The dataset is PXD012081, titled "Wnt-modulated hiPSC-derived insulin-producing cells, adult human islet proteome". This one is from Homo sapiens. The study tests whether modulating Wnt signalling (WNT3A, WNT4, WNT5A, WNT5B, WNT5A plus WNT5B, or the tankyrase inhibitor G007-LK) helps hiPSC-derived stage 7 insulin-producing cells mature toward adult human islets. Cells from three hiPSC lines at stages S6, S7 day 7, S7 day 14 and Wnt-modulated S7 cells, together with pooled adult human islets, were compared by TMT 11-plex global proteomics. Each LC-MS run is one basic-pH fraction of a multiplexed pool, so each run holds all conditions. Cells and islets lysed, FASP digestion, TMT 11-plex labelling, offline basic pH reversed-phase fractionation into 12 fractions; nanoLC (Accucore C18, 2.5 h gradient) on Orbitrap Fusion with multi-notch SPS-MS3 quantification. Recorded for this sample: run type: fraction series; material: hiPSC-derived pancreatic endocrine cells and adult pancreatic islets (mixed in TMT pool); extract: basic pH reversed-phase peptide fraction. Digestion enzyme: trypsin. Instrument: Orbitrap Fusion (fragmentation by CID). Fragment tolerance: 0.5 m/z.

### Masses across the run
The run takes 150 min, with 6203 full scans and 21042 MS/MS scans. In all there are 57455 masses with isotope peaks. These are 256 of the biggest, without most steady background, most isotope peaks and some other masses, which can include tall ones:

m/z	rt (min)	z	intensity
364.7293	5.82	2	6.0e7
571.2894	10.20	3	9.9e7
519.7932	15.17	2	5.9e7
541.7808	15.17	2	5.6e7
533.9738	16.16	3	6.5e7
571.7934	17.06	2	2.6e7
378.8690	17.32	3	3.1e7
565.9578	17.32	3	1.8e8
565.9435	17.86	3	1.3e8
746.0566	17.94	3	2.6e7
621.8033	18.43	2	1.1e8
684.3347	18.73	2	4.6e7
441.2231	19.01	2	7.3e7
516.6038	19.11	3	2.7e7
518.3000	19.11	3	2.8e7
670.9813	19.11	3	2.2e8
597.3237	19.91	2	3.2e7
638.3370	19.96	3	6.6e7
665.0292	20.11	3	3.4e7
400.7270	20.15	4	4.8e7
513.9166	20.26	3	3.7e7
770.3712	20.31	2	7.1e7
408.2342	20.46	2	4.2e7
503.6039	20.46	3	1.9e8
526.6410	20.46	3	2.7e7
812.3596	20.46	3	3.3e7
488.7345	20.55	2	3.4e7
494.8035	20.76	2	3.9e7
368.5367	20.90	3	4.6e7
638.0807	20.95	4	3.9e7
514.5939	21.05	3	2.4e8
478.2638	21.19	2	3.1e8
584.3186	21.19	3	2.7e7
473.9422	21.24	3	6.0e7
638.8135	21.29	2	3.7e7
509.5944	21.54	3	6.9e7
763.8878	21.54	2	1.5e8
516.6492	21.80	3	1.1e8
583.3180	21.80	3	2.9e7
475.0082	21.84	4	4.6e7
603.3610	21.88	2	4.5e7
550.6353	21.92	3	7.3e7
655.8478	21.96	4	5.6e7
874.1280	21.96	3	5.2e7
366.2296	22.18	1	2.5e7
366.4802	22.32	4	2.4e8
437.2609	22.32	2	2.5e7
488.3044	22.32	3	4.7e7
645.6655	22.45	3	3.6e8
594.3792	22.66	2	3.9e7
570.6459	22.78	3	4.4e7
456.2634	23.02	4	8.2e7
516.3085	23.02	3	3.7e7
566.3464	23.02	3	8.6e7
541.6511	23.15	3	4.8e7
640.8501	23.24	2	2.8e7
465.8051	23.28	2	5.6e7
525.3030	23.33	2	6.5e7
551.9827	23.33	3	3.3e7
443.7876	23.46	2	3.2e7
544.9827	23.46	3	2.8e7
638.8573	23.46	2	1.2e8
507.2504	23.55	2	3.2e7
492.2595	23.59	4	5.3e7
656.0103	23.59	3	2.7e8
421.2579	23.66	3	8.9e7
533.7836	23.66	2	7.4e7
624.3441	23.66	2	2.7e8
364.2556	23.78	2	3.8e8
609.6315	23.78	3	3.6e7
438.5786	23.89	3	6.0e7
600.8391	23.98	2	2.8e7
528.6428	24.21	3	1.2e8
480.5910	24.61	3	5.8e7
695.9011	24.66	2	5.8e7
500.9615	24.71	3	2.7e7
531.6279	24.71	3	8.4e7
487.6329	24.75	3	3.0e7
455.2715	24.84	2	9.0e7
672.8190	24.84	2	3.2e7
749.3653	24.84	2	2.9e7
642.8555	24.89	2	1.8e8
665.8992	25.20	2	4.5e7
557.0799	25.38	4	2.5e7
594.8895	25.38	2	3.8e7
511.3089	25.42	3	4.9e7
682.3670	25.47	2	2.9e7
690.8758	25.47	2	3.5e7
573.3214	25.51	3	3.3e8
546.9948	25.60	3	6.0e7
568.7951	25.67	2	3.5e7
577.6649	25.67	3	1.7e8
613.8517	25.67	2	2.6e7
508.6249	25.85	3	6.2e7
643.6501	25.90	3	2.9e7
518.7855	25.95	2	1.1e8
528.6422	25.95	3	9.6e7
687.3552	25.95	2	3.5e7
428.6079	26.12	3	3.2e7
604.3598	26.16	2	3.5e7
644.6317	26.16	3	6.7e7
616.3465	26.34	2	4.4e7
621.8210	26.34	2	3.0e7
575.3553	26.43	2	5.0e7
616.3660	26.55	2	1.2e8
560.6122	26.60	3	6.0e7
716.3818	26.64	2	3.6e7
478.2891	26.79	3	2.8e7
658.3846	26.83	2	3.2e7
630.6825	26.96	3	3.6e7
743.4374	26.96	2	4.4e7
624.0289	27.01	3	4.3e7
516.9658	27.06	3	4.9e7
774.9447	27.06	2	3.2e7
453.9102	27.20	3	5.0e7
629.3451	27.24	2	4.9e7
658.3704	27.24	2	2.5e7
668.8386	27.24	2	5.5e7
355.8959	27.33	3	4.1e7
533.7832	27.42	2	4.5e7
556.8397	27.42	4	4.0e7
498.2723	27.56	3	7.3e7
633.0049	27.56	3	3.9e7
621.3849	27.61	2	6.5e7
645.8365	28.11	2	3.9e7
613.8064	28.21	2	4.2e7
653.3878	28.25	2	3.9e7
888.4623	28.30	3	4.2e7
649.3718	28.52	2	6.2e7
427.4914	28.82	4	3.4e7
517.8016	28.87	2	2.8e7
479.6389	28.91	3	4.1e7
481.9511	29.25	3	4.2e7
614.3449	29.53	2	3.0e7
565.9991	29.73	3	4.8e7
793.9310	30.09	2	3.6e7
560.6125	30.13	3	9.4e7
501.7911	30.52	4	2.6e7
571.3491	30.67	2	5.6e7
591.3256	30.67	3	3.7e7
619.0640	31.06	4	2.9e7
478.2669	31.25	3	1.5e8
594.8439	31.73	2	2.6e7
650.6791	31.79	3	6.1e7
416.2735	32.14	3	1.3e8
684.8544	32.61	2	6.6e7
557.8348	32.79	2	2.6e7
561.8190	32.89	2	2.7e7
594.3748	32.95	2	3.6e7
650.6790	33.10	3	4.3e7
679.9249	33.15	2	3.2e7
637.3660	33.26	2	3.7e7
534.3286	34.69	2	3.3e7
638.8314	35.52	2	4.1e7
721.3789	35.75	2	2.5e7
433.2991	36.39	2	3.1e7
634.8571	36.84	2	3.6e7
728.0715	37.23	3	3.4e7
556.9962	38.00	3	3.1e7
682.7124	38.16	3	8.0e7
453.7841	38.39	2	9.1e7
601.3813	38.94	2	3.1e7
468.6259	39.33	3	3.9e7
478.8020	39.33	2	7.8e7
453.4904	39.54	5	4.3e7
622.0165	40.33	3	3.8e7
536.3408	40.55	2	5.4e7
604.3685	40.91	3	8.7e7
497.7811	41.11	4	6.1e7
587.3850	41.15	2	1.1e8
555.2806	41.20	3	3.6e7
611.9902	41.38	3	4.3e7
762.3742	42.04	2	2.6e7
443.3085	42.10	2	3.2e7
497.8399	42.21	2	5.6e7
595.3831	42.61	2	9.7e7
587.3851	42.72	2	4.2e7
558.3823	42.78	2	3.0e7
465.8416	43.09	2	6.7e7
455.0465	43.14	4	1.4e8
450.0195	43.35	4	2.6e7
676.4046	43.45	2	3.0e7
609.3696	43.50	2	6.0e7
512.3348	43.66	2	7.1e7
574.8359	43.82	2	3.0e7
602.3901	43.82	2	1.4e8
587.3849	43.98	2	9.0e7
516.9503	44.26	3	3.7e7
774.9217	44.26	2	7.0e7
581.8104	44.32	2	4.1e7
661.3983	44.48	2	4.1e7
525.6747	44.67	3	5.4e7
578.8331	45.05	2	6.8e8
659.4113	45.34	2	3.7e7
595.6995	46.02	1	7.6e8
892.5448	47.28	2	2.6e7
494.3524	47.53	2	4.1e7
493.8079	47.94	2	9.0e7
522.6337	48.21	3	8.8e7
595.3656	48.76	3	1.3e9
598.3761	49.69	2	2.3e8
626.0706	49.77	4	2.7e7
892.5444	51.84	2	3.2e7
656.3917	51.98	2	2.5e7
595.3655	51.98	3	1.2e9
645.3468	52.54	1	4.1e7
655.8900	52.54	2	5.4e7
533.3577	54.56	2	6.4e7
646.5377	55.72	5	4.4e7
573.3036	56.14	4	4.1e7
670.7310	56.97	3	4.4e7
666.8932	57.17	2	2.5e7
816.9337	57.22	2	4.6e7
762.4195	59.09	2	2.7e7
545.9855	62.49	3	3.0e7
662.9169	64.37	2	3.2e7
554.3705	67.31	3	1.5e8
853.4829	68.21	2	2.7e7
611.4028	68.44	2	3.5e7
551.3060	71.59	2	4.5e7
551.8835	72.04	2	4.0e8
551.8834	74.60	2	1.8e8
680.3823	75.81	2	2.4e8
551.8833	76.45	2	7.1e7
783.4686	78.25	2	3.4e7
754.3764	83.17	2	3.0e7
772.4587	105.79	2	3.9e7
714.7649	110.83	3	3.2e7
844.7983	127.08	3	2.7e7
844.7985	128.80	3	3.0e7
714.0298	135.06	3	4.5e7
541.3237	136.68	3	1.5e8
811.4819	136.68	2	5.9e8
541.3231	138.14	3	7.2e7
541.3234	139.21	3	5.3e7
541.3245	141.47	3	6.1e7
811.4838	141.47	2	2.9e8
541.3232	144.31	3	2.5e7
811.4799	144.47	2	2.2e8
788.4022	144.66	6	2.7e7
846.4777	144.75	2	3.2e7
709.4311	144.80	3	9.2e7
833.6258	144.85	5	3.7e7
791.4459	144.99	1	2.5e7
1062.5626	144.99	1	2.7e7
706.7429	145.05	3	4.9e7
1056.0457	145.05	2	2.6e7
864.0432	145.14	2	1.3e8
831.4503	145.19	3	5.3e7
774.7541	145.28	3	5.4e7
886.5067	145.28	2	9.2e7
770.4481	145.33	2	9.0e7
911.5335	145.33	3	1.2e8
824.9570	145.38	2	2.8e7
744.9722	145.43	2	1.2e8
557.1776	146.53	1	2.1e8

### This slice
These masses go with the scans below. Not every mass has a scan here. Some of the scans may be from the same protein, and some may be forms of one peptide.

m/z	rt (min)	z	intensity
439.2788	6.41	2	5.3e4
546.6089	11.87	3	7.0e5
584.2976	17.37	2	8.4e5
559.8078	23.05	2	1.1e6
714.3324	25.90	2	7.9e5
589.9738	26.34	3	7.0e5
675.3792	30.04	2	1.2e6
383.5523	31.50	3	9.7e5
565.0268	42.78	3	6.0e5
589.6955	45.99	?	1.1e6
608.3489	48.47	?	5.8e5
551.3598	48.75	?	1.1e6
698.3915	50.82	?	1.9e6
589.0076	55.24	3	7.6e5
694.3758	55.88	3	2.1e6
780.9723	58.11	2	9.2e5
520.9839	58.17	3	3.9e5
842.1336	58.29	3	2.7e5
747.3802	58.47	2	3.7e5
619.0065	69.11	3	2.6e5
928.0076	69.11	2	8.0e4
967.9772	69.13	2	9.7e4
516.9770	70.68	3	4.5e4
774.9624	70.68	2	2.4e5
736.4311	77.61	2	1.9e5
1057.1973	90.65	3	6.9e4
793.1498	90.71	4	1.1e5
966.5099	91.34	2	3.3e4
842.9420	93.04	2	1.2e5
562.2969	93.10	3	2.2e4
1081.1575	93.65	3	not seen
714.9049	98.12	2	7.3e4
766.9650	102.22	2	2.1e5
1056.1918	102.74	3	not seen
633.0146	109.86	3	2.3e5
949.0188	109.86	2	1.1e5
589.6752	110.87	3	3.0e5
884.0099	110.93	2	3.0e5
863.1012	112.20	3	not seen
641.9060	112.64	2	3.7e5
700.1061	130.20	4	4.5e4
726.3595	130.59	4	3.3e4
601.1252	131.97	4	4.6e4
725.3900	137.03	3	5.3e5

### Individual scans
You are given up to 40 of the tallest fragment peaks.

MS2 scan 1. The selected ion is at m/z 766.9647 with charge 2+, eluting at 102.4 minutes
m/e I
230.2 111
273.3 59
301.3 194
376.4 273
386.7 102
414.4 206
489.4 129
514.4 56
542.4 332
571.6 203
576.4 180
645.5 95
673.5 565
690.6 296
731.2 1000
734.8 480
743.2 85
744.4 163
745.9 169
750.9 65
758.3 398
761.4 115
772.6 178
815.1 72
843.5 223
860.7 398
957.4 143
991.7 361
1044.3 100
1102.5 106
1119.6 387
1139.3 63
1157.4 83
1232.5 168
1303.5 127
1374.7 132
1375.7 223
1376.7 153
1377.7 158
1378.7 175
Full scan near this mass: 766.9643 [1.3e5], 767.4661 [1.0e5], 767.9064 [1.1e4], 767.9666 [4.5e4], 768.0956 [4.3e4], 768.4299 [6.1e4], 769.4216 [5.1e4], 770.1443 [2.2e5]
Ion assignments: y_1 +K[TMT6plex] = 376.4, y_2 +L = 489.4, y_3 +S = 576.4, y_4 +N = 690.6, y_5 +A = 761.4, y_6 +V = 860.7, y_7 +M = 991.7, y_8 +Q = 1119.6, b_1 +[TMT6plex]-A = 301.3, b_2 +I = 414.4, b_3 +Q = 542.4, b_4 +M = 673.5, b_5 +V = 772.6, b_6 +A = 843.5, b_7 +N = 957.4, a_1 = 273.3, a_3 = 514.4, a_4 = 645.5, parent-H2O 2+ = 758.3
Call: [TMT6plex]-AIQMVANSLK[TMT6plex] (99%)

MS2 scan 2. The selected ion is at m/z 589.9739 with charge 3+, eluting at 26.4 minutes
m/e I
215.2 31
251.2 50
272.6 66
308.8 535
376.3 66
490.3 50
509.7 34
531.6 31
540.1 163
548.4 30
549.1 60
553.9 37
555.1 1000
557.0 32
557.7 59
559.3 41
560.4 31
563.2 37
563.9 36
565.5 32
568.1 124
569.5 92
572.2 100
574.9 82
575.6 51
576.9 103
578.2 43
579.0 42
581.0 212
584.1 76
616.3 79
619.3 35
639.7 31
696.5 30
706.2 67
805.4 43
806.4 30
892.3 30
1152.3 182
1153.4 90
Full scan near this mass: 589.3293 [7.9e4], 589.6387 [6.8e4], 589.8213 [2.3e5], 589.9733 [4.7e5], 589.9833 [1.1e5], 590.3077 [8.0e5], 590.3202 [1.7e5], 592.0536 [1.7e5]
Ion assignments: y_1 +K[TMT6plex] = 376.3, y_2 +N = 490.3, y_3 +E = 619.3, y_7 2+ = 576.9, b_2 2+ +[TMT6plex]-RD = 251.2, b_3 +D = 616.3, b_3 2+ = 308.8, y_7-H2O 2+ or y_7-NH3 2+ = 568.1
Call: [TMT6plex]-RDDPYWSENK[TMT6plex] (99%)

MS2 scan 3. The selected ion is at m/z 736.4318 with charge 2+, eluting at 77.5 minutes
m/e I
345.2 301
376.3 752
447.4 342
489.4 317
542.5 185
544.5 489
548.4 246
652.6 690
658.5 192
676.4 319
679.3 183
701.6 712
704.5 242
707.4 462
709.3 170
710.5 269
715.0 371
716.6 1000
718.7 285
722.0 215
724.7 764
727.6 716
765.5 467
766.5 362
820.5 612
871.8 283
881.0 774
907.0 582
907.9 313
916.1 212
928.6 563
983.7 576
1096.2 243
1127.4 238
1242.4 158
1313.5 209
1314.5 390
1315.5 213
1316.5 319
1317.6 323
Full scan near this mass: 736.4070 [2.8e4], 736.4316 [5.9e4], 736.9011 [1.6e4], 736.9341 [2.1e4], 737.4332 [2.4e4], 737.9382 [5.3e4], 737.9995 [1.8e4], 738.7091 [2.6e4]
Ion assignments: y_1 +K[TMT6plex] = 376.3, y_2 +L = 489.4, y_3 +Y = 652.6, y_4 +L = 765.5, y_5 +Y = 928.6, b_1 +[TMT6plex]-D = 345.2, b_4 +AQY = 707.4, b_5 +L = 820.5, b_6 +Y = 983.7, a_4 = 679.3, parent-H2O 2+ = 727.6
Call: [TMT6plex]-DAQYLYLK[TMT6plex] (99%)

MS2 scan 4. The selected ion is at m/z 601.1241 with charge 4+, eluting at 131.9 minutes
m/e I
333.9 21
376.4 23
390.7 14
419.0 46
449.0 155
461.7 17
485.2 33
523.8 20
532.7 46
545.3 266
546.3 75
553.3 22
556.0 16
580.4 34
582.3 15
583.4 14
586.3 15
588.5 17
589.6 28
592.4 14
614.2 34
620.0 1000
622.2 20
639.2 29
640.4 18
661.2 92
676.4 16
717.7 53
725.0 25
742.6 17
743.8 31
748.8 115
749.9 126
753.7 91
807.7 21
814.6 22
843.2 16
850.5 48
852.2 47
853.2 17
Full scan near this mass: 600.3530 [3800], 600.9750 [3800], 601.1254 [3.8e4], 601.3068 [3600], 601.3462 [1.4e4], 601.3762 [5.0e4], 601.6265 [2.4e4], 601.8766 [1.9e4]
Ion assignments: y_1 +K[TMT6plex] = 376.4, y_3 2+ +K[TMT6plex]Y = 449.0, y_7 2+ = 661.2, y_8 2+ +L = 717.7, y_10 2+ +IR = 852.2, y_12 3+ +GP = 620.0, b_3 +[TMT6plex]-SID = 545.3, b_12 2+ = 753.7, b_3 M+1 = 546.3
Call: [TMT6plex]-SIDGPIRLPIVDK[TMT6plex]YK[TMT6plex] (85%)

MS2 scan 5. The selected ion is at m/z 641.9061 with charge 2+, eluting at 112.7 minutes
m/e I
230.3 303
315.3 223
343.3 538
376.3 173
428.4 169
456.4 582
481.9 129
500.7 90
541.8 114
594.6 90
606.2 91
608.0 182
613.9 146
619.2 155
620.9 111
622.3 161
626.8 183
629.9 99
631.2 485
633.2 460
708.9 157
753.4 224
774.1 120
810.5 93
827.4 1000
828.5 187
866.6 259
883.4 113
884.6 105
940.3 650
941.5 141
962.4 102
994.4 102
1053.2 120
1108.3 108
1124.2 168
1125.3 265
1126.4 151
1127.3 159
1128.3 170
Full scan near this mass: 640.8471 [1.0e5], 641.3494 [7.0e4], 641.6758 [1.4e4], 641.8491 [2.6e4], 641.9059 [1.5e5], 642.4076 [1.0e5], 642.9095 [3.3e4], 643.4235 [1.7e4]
Ion assignments: y_7 = 827.4, y_8 +L = 940.3, b_1 +[TMT6plex]-I = 343.3, b_2 +L = 456.4, b_5 +PSL = 753.4, b_6 +L = 866.6, b_7 +Q = 994.4, y_7-NH3 = 810.5, b_4-H2O = 622.3, a_1 = 315.3, a_2 = 428.4, parent-H2O 2+ = 633.2, y_7 M+1 = 828.5, y_8 M+1 = 941.5
Call: [TMT6plex]-ILPSLLQNR (99%)

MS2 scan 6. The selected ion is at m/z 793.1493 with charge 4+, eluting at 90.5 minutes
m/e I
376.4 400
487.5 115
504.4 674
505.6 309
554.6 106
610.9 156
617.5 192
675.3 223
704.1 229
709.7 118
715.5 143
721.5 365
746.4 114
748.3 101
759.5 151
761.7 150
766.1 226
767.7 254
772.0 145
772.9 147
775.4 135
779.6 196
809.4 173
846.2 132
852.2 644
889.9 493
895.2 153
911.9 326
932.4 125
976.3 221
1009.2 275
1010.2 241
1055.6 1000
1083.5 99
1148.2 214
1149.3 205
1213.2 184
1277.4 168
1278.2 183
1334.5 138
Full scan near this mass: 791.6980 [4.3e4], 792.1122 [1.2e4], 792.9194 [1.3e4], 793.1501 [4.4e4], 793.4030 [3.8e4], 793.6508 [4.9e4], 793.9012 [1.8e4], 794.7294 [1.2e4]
Ion assignments: y_1 +K[TMT6plex] = 376.4, y_2 +Q = 504.4, y_3 +L = 617.5, y_4 +E = 746.4, y_9 2+ = 767.7, y_10 3+ +Q = 554.6, y_11 2+ +C[Carbamidomethyl] = 911.9, y_12 2+ +E = 976.3, y_14 3+ +PL = 721.5, b_5 = 895.2, b_14 2+ = 1083.5, b_15 2+ +E = 1148.2, b_17 2+ +EE = 1277.4, b_4-H2O = 748.3, y_2 M+1 = 505.6
Call: [TMT6plex]-C[Carbamidomethyl]FQTENPLEC[Carbamidomethyl]QDK[TMT6plex]GEEELQK[TMT6plex] (99%)

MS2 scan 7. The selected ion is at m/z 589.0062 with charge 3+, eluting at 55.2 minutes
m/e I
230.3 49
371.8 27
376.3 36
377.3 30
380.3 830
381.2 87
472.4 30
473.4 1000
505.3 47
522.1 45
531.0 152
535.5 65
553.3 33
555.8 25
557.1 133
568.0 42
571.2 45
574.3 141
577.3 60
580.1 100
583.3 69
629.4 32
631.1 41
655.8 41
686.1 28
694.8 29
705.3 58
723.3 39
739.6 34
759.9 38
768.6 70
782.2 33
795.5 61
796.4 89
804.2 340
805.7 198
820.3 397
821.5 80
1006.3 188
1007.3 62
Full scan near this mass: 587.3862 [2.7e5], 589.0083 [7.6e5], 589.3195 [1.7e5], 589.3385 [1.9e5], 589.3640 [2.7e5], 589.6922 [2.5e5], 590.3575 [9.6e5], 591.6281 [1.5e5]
Ion assignments: y_4 2+ = 380.3, y_6 2+ +AD = 473.4, y_7 2+ +N[Deamidated] = 531.0, y_9 2+ +SL = 631.1, y_10 2+ +Q = 694.8, b_2 +[TMT6plex]-FQ = 505.3, b_4 +SL = 705.3, b_5 +N[Deamidated] = 820.3, b_7 +AD = 1006.3, b_10 2+ +INK[TMT6plex] = 796.4, y_3-NH3 = 629.4, b_3-H2O = 574.3, b_5 M+1 = 821.5, b_7 M+1 = 1007.3
Call: [TMT6plex]-FQSLN[Deamidated]ADINK[TMT6plex]R (98%)

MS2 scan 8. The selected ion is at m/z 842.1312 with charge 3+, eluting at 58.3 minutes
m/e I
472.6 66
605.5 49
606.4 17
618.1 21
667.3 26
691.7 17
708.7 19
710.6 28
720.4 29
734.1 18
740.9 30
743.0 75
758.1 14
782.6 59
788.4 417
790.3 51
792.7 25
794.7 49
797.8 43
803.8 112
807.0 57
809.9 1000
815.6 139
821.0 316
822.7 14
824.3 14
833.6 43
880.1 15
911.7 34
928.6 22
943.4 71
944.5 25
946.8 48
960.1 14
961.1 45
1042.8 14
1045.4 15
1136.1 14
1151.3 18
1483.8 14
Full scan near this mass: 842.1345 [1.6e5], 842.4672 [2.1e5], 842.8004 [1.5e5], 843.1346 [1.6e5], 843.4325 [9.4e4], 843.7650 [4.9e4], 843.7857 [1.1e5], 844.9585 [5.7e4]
Ion assignments: y_3 +QTK[TMT6plex] = 605.5, y_4 +D = 720.4, y_5 +L = 833.6, y_6 +I = 946.8, y_11 = 1483.8, b_8 2+ = 667.3, b_10 2+ +M[Oxidation]V = 790.3, y_5-H2O = 815.6, y_6-H2O = 928.6, b_5-H3PO4 2+ = 472.6, b_8-H3PO4 2+ = 618.1, b_11-H3PO4 2+ = 797.8, b_13-H3PO4 2+ = 911.7, parent-H3PO4 3+ = 809.9, y_3 M+1 = 606.4
Call: [TMT6plex]-ISSK[TMT6plex]S[Phospho]PGHM[Oxidation]VILDQTK[TMT6plex] (45%); alternatively [TMT6plex]-ISSK[TMT6plex]S[Phospho]P[Oxidation]GHMVILDQTK[TMT6plex] (35%); alternatively [TMT6plex]-ISS[Phospho]K[TMT6plex]SPGHM[Oxidation]VILDQTK[TMT6plex] (10%); alternatively [TMT6plex]-IS[Phospho]SK[TMT6plex]SPGHM[Oxidation]VILDQTK[TMT6plex] (5%)

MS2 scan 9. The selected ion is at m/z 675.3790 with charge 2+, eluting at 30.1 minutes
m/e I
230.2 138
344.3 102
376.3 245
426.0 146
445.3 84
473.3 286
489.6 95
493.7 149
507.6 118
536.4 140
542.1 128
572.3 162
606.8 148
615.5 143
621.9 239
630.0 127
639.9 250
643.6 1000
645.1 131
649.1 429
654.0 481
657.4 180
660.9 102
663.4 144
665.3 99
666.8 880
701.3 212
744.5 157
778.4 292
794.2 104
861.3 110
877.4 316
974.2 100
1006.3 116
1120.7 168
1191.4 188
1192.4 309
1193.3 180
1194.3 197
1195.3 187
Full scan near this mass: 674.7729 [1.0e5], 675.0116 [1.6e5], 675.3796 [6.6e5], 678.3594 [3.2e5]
Ion assignments: y_1 +K[TMT6plex] = 376.3, y_4 +EC[Carbamidomethyl]L = 778.4, y_5 +V = 877.4, b_1 +[TMT6plex]-N = 344.3, b_2 +E = 473.3, b_3 +V = 572.3, b_4 +E = 701.3, b_5 +C[Carbamidomethyl] = 861.3, a_2 = 445.3, parent-H2O 2+ = 666.8
Call: [TMT6plex]-NEVEC[Carbamidomethyl]LK[TMT6plex] (99%)

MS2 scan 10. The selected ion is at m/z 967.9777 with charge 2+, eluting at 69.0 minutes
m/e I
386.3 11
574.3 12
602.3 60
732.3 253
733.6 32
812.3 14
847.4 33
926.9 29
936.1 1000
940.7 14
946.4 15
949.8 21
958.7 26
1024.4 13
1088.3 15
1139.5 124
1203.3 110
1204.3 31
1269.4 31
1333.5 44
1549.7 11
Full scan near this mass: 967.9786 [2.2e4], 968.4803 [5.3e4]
Ion assignments: y_7 = 732.3, y_8 +N[Deamidated] = 847.4, y_12 = 1333.5, y_14 +SE = 1549.7, b_2 +[TMT6plex]-GV = 386.3, b_4 +SE = 602.3, b_9 = 1203.3, a_4 = 574.3, b_9 M+1 = 1204.3
Call: [TMT6plex]-GVSEPLM[Oxidation]EN[Deamidated]GSGAWVR (85%)

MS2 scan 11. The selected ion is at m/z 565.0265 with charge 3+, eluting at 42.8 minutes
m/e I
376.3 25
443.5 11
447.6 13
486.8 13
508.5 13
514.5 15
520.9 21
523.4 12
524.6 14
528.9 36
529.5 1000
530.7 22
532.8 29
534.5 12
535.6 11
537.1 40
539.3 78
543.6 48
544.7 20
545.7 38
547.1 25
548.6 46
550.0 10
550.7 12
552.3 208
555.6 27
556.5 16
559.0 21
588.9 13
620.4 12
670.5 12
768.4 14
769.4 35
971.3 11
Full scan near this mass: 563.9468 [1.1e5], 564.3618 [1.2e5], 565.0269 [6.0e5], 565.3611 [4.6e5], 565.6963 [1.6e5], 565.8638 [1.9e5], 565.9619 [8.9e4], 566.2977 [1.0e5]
Ion assignments: y_1 +K[TMT6plex] = 376.3, parent-H2O 3+ = 559.0
Call: [TMT6plex]-NK[TMT6plex]LASTPFK[TMT6plex] (90%)

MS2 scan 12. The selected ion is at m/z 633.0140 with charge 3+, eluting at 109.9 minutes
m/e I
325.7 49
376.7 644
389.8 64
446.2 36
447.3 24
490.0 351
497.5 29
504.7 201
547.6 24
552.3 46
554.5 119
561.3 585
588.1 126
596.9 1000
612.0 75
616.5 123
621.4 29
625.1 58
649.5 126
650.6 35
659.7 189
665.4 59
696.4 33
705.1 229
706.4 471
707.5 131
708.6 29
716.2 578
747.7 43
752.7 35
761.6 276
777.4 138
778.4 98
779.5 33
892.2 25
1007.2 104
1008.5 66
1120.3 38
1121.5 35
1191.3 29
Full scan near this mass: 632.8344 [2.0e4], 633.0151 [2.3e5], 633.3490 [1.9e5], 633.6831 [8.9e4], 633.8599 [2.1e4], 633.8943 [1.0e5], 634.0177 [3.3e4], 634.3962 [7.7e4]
Ion assignments: y_3 +C[Carbamidomethyl]IK[TMT6plex] = 649.5, y_4 +G = 706.4, y_5 +A = 777.4, b_4 = 665.4, b_7 2+ +LND = 504.7, b_10 2+ +LAG = 625.1, b_11 2+ +C[Carbamidomethyl] = 705.1, b_12 2+ +I = 761.6, y_3 M+1 = 650.6, y_4 M+1 = 707.5
Call: [TMT6plex]-SNAYLNDLAGC[Carbamidomethyl]IK[TMT6plex] (99%)

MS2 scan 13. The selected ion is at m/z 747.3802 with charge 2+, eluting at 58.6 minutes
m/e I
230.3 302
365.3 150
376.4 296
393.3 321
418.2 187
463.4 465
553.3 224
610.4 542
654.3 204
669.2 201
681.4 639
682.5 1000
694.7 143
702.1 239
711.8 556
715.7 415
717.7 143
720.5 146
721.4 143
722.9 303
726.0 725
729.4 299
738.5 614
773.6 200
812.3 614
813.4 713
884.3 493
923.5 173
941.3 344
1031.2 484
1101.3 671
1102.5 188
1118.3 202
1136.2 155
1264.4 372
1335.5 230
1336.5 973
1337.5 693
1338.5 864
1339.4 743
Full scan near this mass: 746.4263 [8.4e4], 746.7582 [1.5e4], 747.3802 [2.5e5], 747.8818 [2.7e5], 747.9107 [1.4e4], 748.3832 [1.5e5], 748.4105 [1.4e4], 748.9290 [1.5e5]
Ion assignments: y_1 +K[TMT6plex] = 376.4, y_2 +S = 463.4, y_3 +F = 610.4, y_4 +A = 681.4, y_5 +M = 812.3, y_6 +E = 941.3, y_7 +C[Carbamidomethyl] = 1101.3, b_1 +[TMT6plex]-Y = 393.3, b_2 +C[Carbamidomethyl] = 553.3, b_3 +E = 682.5, b_4 +M = 813.4, b_5 +A = 884.3, b_6 +F = 1031.2, b_7 +S = 1118.3, y_6-H2O = 923.5, a_1 = 365.3, a_3 = 654.3, parent-H2O 2+ = 738.5, y_7 M+1 = 1102.5
Call: [TMT6plex]-YC[Carbamidomethyl]EMAFSK[TMT6plex] (99%)

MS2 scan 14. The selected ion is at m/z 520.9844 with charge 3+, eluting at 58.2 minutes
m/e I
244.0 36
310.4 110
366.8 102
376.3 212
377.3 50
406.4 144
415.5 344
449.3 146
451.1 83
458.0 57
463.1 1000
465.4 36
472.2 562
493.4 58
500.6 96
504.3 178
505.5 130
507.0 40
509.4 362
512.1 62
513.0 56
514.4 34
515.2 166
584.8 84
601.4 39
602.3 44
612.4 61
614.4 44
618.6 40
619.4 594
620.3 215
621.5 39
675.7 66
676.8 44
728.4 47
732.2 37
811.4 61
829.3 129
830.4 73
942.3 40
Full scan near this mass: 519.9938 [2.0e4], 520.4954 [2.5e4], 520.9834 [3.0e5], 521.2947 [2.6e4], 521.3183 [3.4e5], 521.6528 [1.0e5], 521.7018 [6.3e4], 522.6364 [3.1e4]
Ion assignments: y_1 +K[TMT6plex] = 376.3, y_2 +Q = 504.3, y_3 +D = 619.4, y_3 2+ = 310.4, y_4 2+ +I = 366.8, y_7 2+ +ANT = 509.4, b_4 = 614.4, b_5 +N = 728.4, b_6 +T = 829.3, b_6 2+ = 415.5, b_7 2+ +I = 472.2, y_3-NH3 = 602.3, b_6-H2O = 811.4, b_6-H2O 2+ = 406.4, b_7-H2O 2+ = 463.1, parent-H2O 3+ = 515.2, y_1 M+1 = 377.3, y_3 M+1 = 620.3, b_6 M+1 = 830.4
Call: [TMT6plex]-LVTANTIDQK[TMT6plex] (99%)

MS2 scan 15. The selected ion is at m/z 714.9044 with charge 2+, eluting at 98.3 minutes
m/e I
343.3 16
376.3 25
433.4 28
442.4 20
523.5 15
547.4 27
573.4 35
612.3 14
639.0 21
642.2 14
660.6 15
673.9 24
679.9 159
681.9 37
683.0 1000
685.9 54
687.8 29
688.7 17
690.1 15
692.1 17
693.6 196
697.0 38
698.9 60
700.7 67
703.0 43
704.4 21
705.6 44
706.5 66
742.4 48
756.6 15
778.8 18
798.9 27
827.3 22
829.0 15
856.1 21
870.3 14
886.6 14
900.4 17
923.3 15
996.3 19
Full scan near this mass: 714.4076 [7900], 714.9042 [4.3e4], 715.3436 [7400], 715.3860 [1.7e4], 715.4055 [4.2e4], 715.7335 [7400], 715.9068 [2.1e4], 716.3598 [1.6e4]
Ion assignments: y_1 +K[TMT6plex] = 376.3, y_2 +G = 433.4, b_3 +[TMT6plex]-LVM = 573.4
Call: [TMT6plex]-LVMM[Oxidation]FEGK[TMT6plex] (85%)

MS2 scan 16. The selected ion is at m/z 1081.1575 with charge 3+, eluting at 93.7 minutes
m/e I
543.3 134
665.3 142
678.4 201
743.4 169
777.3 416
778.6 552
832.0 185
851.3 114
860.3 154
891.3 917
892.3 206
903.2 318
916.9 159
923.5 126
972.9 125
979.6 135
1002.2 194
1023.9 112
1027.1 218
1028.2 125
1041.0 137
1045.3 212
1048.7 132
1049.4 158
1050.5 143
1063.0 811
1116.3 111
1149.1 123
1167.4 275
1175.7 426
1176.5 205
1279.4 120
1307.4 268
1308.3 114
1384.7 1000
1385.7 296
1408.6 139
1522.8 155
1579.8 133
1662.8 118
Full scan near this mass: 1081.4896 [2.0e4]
Ion assignments: y_4 = 543.3, y_6 +AE = 743.4, y_7 +C[Carbamidomethyl] = 903.2, y_8 +V = 1002.2, y_9 +F = 1149.1, y_11 +GT = 1307.4, y_14 +PEE = 1662.8, y_14 2+ = 832.0, y_15 2+ +G = 860.3, y_18 2+ +YEN = 1063.0, y_21 2+ +PGA = 1175.7, b_4 = 665.3, b_6 +LL = 891.3, b_8 +PG = 1045.3, b_9 +A = 1116.3, b_10 +Y = 1279.4, b_11 +E = 1408.6, b_12 +N = 1522.8, b_13 +G = 1579.8, y_15-H2O 2+ = 851.3, y_17-H2O 2+ = 972.9, b_6 M+1 = 892.3, y_11 M+1 = 1308.3
Call: [TMT6plex]-C[Carbamidomethyl]SSTLLPGAYENGPEEGTFVC[Carbamidomethyl]AEHC[Carbamidomethyl]AR (99%)

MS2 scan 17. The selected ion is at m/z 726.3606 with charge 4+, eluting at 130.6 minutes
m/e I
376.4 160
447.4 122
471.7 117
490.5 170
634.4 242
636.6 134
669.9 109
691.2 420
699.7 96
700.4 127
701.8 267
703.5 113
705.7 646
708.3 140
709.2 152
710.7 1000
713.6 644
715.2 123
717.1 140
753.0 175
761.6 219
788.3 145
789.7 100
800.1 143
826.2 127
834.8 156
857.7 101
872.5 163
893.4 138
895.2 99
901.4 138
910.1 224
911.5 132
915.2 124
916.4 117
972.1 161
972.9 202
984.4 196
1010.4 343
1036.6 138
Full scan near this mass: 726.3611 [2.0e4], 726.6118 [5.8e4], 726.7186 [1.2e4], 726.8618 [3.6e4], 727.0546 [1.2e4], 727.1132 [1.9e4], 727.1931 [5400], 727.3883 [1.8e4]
Ion assignments: y_5 = 700.4, y_10 2+ = 691.2, y_14 3+ = 705.7, b_2 +[TMT6plex]-LF = 490.5, b_9 2+ = 761.6, b_11 2+ +FC[Carbamidomethyl] = 915.2, b_12 2+ +D = 972.9, b_13 2+ +Q = 1036.6, b_10-H2O 2+ = 826.2
Call: [TMT6plex]-LFPNSFNDK[TMT6plex]FC[Carbamidomethyl]DQMM[Oxidation]QHLR (70%); alternatively [TMT6plex]-LFPNSFNDK[TMT6plex]FC[Carbamidomethyl]DQM[Oxidation]MQHLR (25%)

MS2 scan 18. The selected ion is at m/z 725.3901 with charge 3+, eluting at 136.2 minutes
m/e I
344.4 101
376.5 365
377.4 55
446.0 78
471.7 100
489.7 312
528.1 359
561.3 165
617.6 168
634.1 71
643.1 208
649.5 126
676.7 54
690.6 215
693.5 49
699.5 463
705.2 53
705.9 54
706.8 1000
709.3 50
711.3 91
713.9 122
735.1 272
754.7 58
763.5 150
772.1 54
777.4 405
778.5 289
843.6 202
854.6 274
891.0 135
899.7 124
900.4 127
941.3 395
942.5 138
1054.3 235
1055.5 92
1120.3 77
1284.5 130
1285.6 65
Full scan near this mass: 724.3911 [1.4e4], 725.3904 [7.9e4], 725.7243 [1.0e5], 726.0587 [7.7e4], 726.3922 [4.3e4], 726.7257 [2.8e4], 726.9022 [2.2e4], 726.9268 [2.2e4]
Against scan 12, this peptide measures about 277.13 Da heavier. Recurring here: that scan's y_3, y_4 and y_5. Moved by the same mass, divided by the ion's charge: scan 12's b_7 2+ to 643.1 (b_9 2+ here), b_10 2+ to 763.5 (b_12 2+ here), b_11 2+ to 843.6 (b_13 2+ here), b_12 2+ to 900.4 (b_14 2+ here).
Ion assignments: y_1 +K[TMT6plex] = 376.5, y_2 +I = 489.7, y_3 +C[Carbamidomethyl] = 649.5, y_4 +G = 706.8, y_5 +A = 777.4, y_6 2+ +L = 446.0, y_9 2+ +LN[Deamidated]D = 617.6, b_6 = 941.3, b_7 2+ +L = 528.1, b_9 2+ +N[Deamidated]D = 643.1, b_12 2+ +LAG = 763.5, b_13 2+ +C[Carbamidomethyl] = 843.6, b_14 2+ +I = 900.4, b_9-H2O 2+ = 634.1, b_12-H2O 2+ = 754.7, b_14-H2O 2+ = 891.0, y_1 M+1 = 377.4
Call: [TMT6plex]-LYSNAYLN[Deamidated]DLAGC[Carbamidomethyl]IK[TMT6plex] (65%); alternatively [TMT6plex]-LYSN[Deamidated]AYLNDLAGC[Carbamidomethyl]IK[TMT6plex] (25%)

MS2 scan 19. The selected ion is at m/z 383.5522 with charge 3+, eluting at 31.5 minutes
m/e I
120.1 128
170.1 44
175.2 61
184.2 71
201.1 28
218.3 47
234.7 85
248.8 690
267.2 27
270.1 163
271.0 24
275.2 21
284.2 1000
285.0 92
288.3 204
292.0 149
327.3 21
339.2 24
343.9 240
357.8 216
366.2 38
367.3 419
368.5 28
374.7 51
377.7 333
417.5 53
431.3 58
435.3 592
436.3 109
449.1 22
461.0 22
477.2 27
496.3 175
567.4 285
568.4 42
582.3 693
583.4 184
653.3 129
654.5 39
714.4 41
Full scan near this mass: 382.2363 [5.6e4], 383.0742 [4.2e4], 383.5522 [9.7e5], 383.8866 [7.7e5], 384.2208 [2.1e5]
Ion assignments: y_1 +R = 175.2, y_2 +I = 288.3, y_3 +F = 435.3, y_3 2+ = 218.3, y_4 +F = 582.3, y_4 2+ = 292.0, y_5 +A = 653.3, y_5 2+ = 327.3, b_1 +[TMT6plex]-H = 367.3, b_1 2+ = 184.2, b_2 +E = 496.3, b_2 2+ = 248.8, b_3 +A = 567.4, b_3 2+ = 284.2, b_4 +F = 714.4, b_4 2+ = 357.8, b_5 2+ +F = 431.3, y_2-H2O = 270.1, a_1 = 339.2, parent-H2O 3+ = 377.7, imm. F = 120.1, y_3 M+1 = 436.3, b_3 M+1 = 568.4, y_4 M+1 = 583.4, y_5 M+1 = 654.5
Call: [TMT6plex]-HEAFFIR (99%)

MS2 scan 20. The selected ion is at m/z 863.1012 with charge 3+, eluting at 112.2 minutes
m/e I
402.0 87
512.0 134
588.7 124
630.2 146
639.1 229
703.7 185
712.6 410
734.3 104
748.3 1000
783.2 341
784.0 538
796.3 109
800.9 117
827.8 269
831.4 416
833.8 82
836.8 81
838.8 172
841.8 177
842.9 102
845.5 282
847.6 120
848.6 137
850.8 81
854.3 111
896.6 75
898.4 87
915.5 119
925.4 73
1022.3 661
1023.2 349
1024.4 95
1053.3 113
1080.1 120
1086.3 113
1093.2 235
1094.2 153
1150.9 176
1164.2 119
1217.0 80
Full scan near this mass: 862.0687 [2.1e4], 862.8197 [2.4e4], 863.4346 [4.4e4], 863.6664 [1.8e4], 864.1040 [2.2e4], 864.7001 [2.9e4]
Ion assignments: y_6 = 796.3, y_7 +E = 925.4, y_8 +P = 1022.3, y_10 +AA = 1164.2, y_14 2+ = 836.8, b_2 +[TMT6plex]-AT = 402.0, b_6 = 915.5, b_10 2+ = 712.6, b_11 2+ +A = 748.3, b_12 2+ +A = 783.2, b_14 2+ +PE = 896.6, b_17 2+ +SYE = 1086.3, b_18 2+ +E = 1150.9, y_14-H2O 2+ = 827.8, b_6-NH3 = 898.4, y_9 or y_18 2+ = 1093.2, y_8 M+1 = 1023.2
Call: [TMT6plex]-ATRDELPYTFAAPESYEELR (99%)

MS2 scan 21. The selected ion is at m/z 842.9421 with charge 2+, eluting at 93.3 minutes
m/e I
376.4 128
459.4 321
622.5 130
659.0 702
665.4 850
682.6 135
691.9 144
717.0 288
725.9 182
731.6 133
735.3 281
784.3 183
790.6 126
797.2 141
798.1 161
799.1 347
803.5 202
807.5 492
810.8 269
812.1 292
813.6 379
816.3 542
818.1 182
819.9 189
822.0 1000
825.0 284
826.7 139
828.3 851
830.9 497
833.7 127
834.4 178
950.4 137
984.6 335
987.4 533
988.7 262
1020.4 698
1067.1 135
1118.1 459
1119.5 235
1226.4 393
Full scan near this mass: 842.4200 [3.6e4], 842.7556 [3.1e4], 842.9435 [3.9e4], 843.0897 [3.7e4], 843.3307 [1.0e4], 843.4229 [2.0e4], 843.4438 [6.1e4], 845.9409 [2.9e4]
Ion assignments: y_5 = 665.4, y_8 +IGD = 950.4, y_10 +YL = 1226.4, b_2 +[TMT6plex]-ND = 459.4, b_4 +YL = 735.3, b_7 +IGD = 1020.4, b_8 +V = 1119.5, parent-H2O 2+ = 833.7
Call: [TMT6plex]-NDYLIGDVYVER (90%)

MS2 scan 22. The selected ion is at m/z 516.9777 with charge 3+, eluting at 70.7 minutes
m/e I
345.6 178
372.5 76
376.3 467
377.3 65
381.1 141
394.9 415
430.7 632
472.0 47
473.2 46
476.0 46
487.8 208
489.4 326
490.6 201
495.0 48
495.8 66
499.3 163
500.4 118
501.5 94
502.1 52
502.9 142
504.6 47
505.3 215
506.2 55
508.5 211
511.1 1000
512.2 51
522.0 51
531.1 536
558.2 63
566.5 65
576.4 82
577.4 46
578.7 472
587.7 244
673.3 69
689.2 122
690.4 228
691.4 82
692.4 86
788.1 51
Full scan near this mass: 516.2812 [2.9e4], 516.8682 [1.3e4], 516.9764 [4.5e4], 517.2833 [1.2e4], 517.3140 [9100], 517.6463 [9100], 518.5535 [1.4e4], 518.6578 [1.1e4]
Relative to scan 1, the neutral mass is about 16.00 Da heavier. Shared peaks include that scan's y_1, y_2, y_3 and y_4.
Ion assignments: y_1 +K[TMT6plex] = 376.3, y_2 +L = 489.4, y_3 +S = 576.4, y_4 +N = 690.4, b_5 2+ = 394.9, b_8 2+ +ANS = 531.1, b_9 2+ +L = 587.7, y_4 2+ or b_4 2+ = 345.6, y_6 2+ or b_6 2+ = 430.7, parent-H2O 3+ = 511.1, y_1 M+1 = 377.3, y_4 M+1 = 691.4
Call: [TMT6plex]-AIQM[Oxidation]VANSLK[TMT6plex] (99%)

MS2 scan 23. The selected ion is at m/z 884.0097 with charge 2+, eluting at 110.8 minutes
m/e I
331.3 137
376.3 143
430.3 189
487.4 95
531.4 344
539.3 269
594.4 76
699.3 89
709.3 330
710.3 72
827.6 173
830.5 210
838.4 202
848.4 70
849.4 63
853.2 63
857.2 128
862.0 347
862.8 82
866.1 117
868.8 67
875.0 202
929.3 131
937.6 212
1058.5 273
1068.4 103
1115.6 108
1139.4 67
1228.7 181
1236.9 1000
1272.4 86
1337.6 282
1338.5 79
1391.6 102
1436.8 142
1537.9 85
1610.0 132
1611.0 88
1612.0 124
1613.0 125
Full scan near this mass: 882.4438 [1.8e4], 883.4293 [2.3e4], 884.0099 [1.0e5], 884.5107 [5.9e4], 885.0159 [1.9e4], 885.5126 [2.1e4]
Ion assignments: y_1 +K[TMT6plex] = 376.3, y_2 +Y = 539.3, y_4 +GI = 709.3, y_5 +E = 838.4, y_6 +V = 937.6, y_7 +M = 1068.4, y_8 +A = 1139.4, y_9 +P = 1236.9, y_10 +T = 1337.6, y_11 +V = 1436.8, b_1 +[TMT6plex]-T = 331.3, b_2 +V = 430.3, b_3 +T = 531.4, b_5 +PA = 699.3, b_6 +M = 830.5, b_7 +V = 929.3, b_8 +E = 1058.5, b_9 +G = 1115.6, b_10 +I = 1228.7, b_11 +Y = 1391.6, parent-H2O 2+ = 875.0, y_4 M+1 = 710.3, y_10 M+1 = 1338.5
Call: [TMT6plex]-TVTPAMVEGIYK[TMT6plex] (99%)

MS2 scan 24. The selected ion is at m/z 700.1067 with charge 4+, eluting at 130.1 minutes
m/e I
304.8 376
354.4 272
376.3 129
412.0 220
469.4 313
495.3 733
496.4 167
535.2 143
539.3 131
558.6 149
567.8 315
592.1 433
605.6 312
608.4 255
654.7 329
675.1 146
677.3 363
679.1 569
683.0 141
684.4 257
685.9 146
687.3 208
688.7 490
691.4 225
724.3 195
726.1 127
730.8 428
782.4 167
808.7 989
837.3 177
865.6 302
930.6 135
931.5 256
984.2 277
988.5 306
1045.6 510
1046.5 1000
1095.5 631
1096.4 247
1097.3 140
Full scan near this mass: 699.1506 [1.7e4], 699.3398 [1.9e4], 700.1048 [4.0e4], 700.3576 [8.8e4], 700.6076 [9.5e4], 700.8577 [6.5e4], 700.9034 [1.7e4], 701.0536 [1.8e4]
Ion assignments: y_3 +NSR = 376.3, y_4 +Y = 539.3, y_6 +NA = 724.3, y_7 +I = 837.3, y_14 2+ = 808.7, y_15 2+ +N = 865.6, y_17 2+ +DM = 988.5, y_19 2+ +VN[Deamidated] = 1095.5, b_2 +[TMT6plex]-QH = 495.3, b_3 +I = 608.4, b_3 2+ = 304.8, b_4 2+ +V = 354.4, b_5 2+ +N[Deamidated] = 412.0, b_6 2+ +D = 469.4, b_7 2+ +M = 535.2, b_8 2+ +N = 592.1, b_11 2+ +PGN = 726.1, b_12 2+ +L = 782.4, b_13 3+ +H = 567.8, b_14 3+ +L = 605.6, b_15 3+ +F = 654.7, b_2 M+1 = 496.4
Call: [TMT6plex]-QHIVN[Deamidated]DMNPGNLHLFINAYNSR (90%)

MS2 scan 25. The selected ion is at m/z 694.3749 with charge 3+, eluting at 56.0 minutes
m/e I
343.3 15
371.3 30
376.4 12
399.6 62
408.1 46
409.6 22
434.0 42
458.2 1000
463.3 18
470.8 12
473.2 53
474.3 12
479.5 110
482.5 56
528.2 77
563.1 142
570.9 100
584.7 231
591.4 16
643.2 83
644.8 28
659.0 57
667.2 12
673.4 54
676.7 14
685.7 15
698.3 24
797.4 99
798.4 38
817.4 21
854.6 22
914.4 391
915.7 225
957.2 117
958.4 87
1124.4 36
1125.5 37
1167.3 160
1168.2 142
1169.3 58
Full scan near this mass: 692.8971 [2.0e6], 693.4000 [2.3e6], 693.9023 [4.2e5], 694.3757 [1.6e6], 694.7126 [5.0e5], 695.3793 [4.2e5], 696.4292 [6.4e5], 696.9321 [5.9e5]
Ion assignments: y_5 = 817.4, y_6 +P = 914.4, y_6 2+ = 458.2, y_8 +PI = 1124.4, y_8 2+ = 563.1, y_9 2+ +C[Carbamidomethyl] = 643.2, b_3 +[TMT6plex]-DGA = 473.2, b_5 +PQ = 698.3, b_6 +V = 797.4, b_7 +C[Carbamidomethyl] = 957.2, b_7 2+ = 479.5, b_9 +PI = 1167.3, b_9 2+ = 584.7, b_3 M+1 = 474.3, b_6 M+1 = 798.4, b_7 M+1 = 958.4, b_9 M+1 = 1168.2
Call: [TMT6plex]-DGAPQVC[Carbamidomethyl]PIPPEQSK[TMT6plex] (99%)

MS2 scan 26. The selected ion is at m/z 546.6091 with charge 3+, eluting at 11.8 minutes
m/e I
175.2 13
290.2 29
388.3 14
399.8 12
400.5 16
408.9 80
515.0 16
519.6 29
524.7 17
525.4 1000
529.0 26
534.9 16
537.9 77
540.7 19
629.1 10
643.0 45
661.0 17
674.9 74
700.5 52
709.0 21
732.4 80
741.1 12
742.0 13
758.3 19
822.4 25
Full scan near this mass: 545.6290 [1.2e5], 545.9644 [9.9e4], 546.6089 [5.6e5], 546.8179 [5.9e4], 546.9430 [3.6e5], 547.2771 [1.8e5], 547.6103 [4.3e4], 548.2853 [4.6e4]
Ion assignments: y_2 +DR = 290.2, y_6 2+ = 408.9, b_6 = 822.4, b_10 2+ = 674.9, b_11 2+ +D = 732.4
Call: [TMT6plex]-SVM[Oxidation]SGDQLREDR (90%)

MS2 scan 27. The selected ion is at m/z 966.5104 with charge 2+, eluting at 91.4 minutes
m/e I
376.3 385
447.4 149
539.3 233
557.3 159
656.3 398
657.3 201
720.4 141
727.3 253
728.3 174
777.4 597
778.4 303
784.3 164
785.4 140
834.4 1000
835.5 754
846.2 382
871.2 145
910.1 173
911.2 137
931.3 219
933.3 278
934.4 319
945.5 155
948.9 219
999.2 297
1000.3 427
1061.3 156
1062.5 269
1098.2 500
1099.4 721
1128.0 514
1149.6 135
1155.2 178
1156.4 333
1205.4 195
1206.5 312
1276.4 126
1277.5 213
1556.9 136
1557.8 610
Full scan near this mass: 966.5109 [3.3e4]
Ion assignments: y_1 +K[TMT6plex] = 376.3, y_2 +A = 447.4, y_4 +C[Carbamidomethyl]L = 720.4, y_5 +G = 777.4, y_6 +G = 834.4, y_7 +V = 933.3, y_9 +GA = 1061.3, y_11 +GS = 1205.4, y_12 +A = 1276.4, y_18 2+ = 910.1, b_6 = 557.3, b_7 +V = 656.3, b_8 +A = 727.3, b_9 +G = 784.3, b_10 +S = 871.2, b_12 +GA = 999.2, b_13 +V = 1098.2, b_14 +G = 1155.2, b_18 = 1556.9, b_6-H2O = 539.3, b_7 M+1 = 657.3, y_5 M+1 = 778.4
Call: [Acetyl]-AAEATAVAGSGAVGGC[Carbamidomethyl]LAK[TMT6plex] (99%)

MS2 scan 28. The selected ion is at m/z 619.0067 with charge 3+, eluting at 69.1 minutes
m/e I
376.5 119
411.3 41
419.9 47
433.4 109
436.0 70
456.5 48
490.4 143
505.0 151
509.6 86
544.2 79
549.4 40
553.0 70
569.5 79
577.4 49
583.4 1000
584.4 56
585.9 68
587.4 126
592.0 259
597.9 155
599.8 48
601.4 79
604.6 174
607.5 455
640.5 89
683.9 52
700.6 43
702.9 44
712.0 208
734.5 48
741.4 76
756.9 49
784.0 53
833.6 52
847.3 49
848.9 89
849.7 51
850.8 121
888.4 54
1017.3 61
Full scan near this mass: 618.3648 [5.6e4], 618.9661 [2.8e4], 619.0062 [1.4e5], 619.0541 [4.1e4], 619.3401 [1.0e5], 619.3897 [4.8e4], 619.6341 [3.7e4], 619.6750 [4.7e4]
Ion assignments: y_2 +GK[TMT6plex] = 433.4, y_3 +G = 490.4, y_4 +N = 604.6, y_6 2+ +SM[Oxidation] = 419.9, y_11 2+ = 700.6, y_12 2+ +L = 756.9, b_2 +[TMT6plex]-LL = 456.5, b_3 +L = 569.5, b_4 +A = 640.5, b_5 +T = 741.4, b_7 2+ +M[Oxidation]E = 509.6, b_8 2+ +S = 553.0, b_11 2+ +M[Oxidation]NG = 712.0, y_4-NH3 = 587.4, y_5-NH3 = 734.5, b_11-H2O 2+ = 702.9, y_1 or y_5 2+ = 376.5
Call: [TMT6plex]-LLLATM[Oxidation]ESM[Oxidation]NGGK[TMT6plex] (99%)

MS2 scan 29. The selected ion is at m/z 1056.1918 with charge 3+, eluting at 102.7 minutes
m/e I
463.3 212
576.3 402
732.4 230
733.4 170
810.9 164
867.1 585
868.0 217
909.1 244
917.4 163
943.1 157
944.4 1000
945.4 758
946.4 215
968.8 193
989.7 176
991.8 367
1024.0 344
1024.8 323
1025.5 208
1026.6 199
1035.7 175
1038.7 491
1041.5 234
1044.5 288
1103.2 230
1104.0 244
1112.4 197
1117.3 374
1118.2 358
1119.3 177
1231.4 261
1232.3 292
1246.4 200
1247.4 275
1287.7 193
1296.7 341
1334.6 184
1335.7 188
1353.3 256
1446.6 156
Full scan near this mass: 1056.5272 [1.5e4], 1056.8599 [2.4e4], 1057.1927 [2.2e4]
Ion assignments: y_2 +SK[TMT6plex] = 463.3, y_3 +L = 576.3, y_5 +GV = 732.4, y_7 +PD = 944.4, y_17 2+ = 968.8, b_8 = 1117.3, b_9 +N = 1231.4, b_11 +SQ = 1446.6, b_14 2+ +TNA = 867.1, b_15 2+ +T = 917.4, b_17 2+ +SG = 989.7, b_19 2+ +MN = 1112.4, y_8-NH3 = 1041.5, y_10 or b_22 2+ = 1246.4, y_7 M+1 = 945.4
Call: [TMT6plex]-VDSEENTLNSQTNATSGMNPDGVLSK[TMT6plex] (90%)

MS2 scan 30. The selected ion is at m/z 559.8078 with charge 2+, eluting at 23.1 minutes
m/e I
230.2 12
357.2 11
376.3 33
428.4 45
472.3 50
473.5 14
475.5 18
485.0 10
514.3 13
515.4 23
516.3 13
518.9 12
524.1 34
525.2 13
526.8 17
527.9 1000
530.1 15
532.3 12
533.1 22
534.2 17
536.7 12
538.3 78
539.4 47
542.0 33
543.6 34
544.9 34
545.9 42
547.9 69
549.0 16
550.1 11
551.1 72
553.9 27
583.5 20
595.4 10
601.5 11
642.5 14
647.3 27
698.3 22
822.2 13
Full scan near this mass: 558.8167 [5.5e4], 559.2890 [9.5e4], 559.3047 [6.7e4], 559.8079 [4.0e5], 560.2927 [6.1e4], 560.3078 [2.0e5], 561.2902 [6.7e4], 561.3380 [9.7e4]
Ion assignments: y_5 = 647.3, b_2 +[TMT6plex]-LE = 472.3, b_4 +PE = 698.3, y_4-NH3 = 533.1, b_2 M+1 = 473.5
Call: [TMT6plex]-LEPEM[Oxidation]VR (90%)

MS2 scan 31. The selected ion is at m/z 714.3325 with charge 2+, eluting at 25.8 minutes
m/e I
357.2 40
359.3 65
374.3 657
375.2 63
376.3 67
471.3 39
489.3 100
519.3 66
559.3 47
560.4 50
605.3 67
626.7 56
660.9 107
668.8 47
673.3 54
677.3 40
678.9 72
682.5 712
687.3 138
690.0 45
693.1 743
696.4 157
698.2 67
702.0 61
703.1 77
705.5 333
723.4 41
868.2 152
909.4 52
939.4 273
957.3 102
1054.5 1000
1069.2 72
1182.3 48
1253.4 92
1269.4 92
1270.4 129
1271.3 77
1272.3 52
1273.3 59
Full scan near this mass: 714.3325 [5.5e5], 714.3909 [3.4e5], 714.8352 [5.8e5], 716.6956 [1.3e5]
Ion assignments: y_4 = 374.3, y_5 +N[Deamidated] = 489.3, y_6 +A = 560.4, y_7 +Y = 723.4, y_8 +W = 909.4, b_1 +[TMT6plex]-E = 359.3, b_2 +C[Carbamidomethyl] = 519.3, b_4 +WY = 868.2, b_5 +A = 939.4, b_6 +N[Deamidated] = 1054.5, b_9 +GAA = 1253.4, y_4-NH3 = 357.2, y_5-H2O = 471.3, b_3-H2O = 687.3, a_3 = 677.3, y_4 M+1 = 375.2
Call: [TMT6plex]-EC[Carbamidomethyl]WYAN[Deamidated]GAAR (99%)

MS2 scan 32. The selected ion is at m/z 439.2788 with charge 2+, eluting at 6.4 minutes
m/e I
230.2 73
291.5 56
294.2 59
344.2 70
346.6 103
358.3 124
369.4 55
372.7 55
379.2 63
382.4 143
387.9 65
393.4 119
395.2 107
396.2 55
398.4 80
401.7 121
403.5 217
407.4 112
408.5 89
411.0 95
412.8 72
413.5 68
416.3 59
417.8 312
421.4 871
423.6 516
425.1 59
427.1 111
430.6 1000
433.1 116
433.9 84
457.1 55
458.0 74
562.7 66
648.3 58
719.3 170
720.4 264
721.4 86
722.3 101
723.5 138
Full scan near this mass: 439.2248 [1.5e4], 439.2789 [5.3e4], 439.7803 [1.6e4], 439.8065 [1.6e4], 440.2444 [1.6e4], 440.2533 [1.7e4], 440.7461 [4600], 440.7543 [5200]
Ion assignments: none made
Call: unassigned

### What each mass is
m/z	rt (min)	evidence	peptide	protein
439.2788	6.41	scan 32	no label	-
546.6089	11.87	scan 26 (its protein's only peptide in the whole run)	[TMT6plex]-SVM[Oxidation]SGDQLREDR	GAPVD1 (rests on one peptide)
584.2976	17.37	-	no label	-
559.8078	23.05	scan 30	[TMT6plex]-LEPEM[Oxidation]VR	NAB2
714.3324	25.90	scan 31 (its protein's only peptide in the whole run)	[TMT6plex]-EC[Carbamidomethyl]WYAN[Deamidated]GAAR	TGFBR1 (or a close relative) (rests on one peptide)
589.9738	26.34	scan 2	[TMT6plex]-RDDPYWSENK[TMT6plex]	SLTM
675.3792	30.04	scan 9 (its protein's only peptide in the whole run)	[TMT6plex]-NEVEC[Carbamidomethyl]LK[TMT6plex]	TMEM39A (rests on one peptide)
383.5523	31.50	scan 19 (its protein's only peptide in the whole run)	[TMT6plex]-HEAFFIR	PCID2 (rests on one peptide)
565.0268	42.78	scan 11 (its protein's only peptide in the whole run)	[TMT6plex]-NK[TMT6plex]LASTPFK[TMT6plex]	TMPO (rests on one peptide)
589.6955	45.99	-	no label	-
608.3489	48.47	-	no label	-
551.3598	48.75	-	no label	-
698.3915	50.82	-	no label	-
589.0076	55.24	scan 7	[TMT6plex]-FQSLN[Deamidated]ADINK[TMT6plex]R	SERPINB1
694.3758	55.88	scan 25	[TMT6plex]-DGAPQVC[Carbamidomethyl]PIPPEQSK[TMT6plex]	CDC42BPB
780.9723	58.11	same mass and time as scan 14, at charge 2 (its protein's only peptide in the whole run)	[TMT6plex]-LVTANTIDQK[TMT6plex]	HELLS (rests on one peptide)
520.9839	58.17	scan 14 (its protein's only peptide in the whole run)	[TMT6plex]-LVTANTIDQK[TMT6plex]	HELLS (rests on one peptide)
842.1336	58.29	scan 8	[TMT6plex]-ISSK[TMT6plex]S[Phospho]PGHM[Oxidation]VILDQTK[TMT6plex] (site uncertain)	SLTM
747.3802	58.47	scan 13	[TMT6plex]-YC[Carbamidomethyl]EMAFSK[TMT6plex]	LRP2
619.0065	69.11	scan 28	[TMT6plex]-LLLATM[Oxidation]ESM[Oxidation]NGGK[TMT6plex]	ALDH1A1
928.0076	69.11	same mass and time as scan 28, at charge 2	[TMT6plex]-LLLATM[Oxidation]ESM[Oxidation]NGGK[TMT6plex]	ALDH1A1
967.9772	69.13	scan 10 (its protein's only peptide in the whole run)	[TMT6plex]-GVSEPLM[Oxidation]EN[Deamidated]GSGAWVR	MAN2B1 (rests on one peptide)
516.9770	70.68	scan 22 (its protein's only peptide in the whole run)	[TMT6plex]-AIQM[Oxidation]VANSLK[TMT6plex]	AKT2 (rests on one peptide)
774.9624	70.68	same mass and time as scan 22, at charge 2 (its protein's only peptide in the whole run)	[TMT6plex]-AIQM[Oxidation]VANSLK[TMT6plex]	AKT2 (rests on one peptide)
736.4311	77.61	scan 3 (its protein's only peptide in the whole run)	[TMT6plex]-DAQYLYLK[TMT6plex]	TYW5 (rests on one peptide)
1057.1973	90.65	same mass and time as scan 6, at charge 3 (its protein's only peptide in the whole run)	[TMT6plex]-C[Carbamidomethyl]FQTENPLEC[Carbamidomethyl]QDK[TMT6plex]GEEELQK[TMT6plex]	AFP (rests on one peptide)
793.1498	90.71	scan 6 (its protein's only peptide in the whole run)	[TMT6plex]-C[Carbamidomethyl]FQTENPLEC[Carbamidomethyl]QDK[TMT6plex]GEEELQK[TMT6plex]	AFP (rests on one peptide)
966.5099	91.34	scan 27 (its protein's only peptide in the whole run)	[Acetyl]-AAEATAVAGSGAVGGC[Carbamidomethyl]LAK[TMT6plex]	CHKB (rests on one peptide)
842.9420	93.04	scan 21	[TMT6plex]-NDYLIGDVYVER	LTN1
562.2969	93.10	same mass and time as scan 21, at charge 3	[TMT6plex]-NDYLIGDVYVER	LTN1
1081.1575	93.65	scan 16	[TMT6plex]-C[Carbamidomethyl]SSTLLPGAYENGPEEGTFVC[Carbamidomethyl]AEHC[Carbamidomethyl]AR	MICALL1
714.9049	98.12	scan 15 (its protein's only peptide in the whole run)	[TMT6plex]-LVMM[Oxidation]FEGK[TMT6plex]	AIF1L (rests on one peptide)
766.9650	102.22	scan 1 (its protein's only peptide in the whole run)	[TMT6plex]-AIQMVANSLK[TMT6plex]	AKT2 (rests on one peptide)
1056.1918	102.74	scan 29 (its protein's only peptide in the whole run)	[TMT6plex]-VDSEENTLNSQTNATSGMNPDGVLSK[TMT6plex]	DLGAP5 (rests on one peptide)
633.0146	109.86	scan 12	[TMT6plex]-SNAYLNDLAGC[Carbamidomethyl]IK[TMT6plex]	ALDH1A1
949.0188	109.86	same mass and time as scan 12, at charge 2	[TMT6plex]-SNAYLNDLAGC[Carbamidomethyl]IK[TMT6plex]	ALDH1A1
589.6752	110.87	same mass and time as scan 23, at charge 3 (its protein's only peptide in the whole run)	[TMT6plex]-TVTPAMVEGIYK[TMT6plex]	CAMSAP3 (rests on one peptide)
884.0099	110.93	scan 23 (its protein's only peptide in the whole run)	[TMT6plex]-TVTPAMVEGIYK[TMT6plex]	CAMSAP3 (rests on one peptide)
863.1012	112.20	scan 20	[TMT6plex]-ATRDELPYTFAAPESYEELR	NOP14
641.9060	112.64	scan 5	[TMT6plex]-ILPSLLQNR	SYNE2
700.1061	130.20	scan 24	[TMT6plex]-QHIVN[Deamidated]DMNPGNLHLFINAYNSR	NDRG1
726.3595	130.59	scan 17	[TMT6plex]-LFPNSFNDK[TMT6plex]FC[Carbamidomethyl]DQMM[Oxidation]QHLR (site uncertain)	TRRAP
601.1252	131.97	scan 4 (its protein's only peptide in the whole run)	[TMT6plex]-SIDGPIRLPIVDK[TMT6plex]YK[TMT6plex]	GSPT2 (rests on one peptide)
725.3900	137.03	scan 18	[TMT6plex]-LYSNAYLN[Deamidated]DLAGC[Carbamidomethyl]IK[TMT6plex] (site uncertain)	ALDH1A1

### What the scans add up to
- Scans 2 and 8: 2 peptides of SAFB-like transcription modulator (SLTM, Q9NWH9). These scans cover residues 549-564 and 736-745 of its 1034 residues.
- Scans 12, 18 and 28: 3 peptides of Aldehyde dehydrogenase 1A1 (ALDH1A1, P00352). These scans cover residues 101-128 of its 501 residues.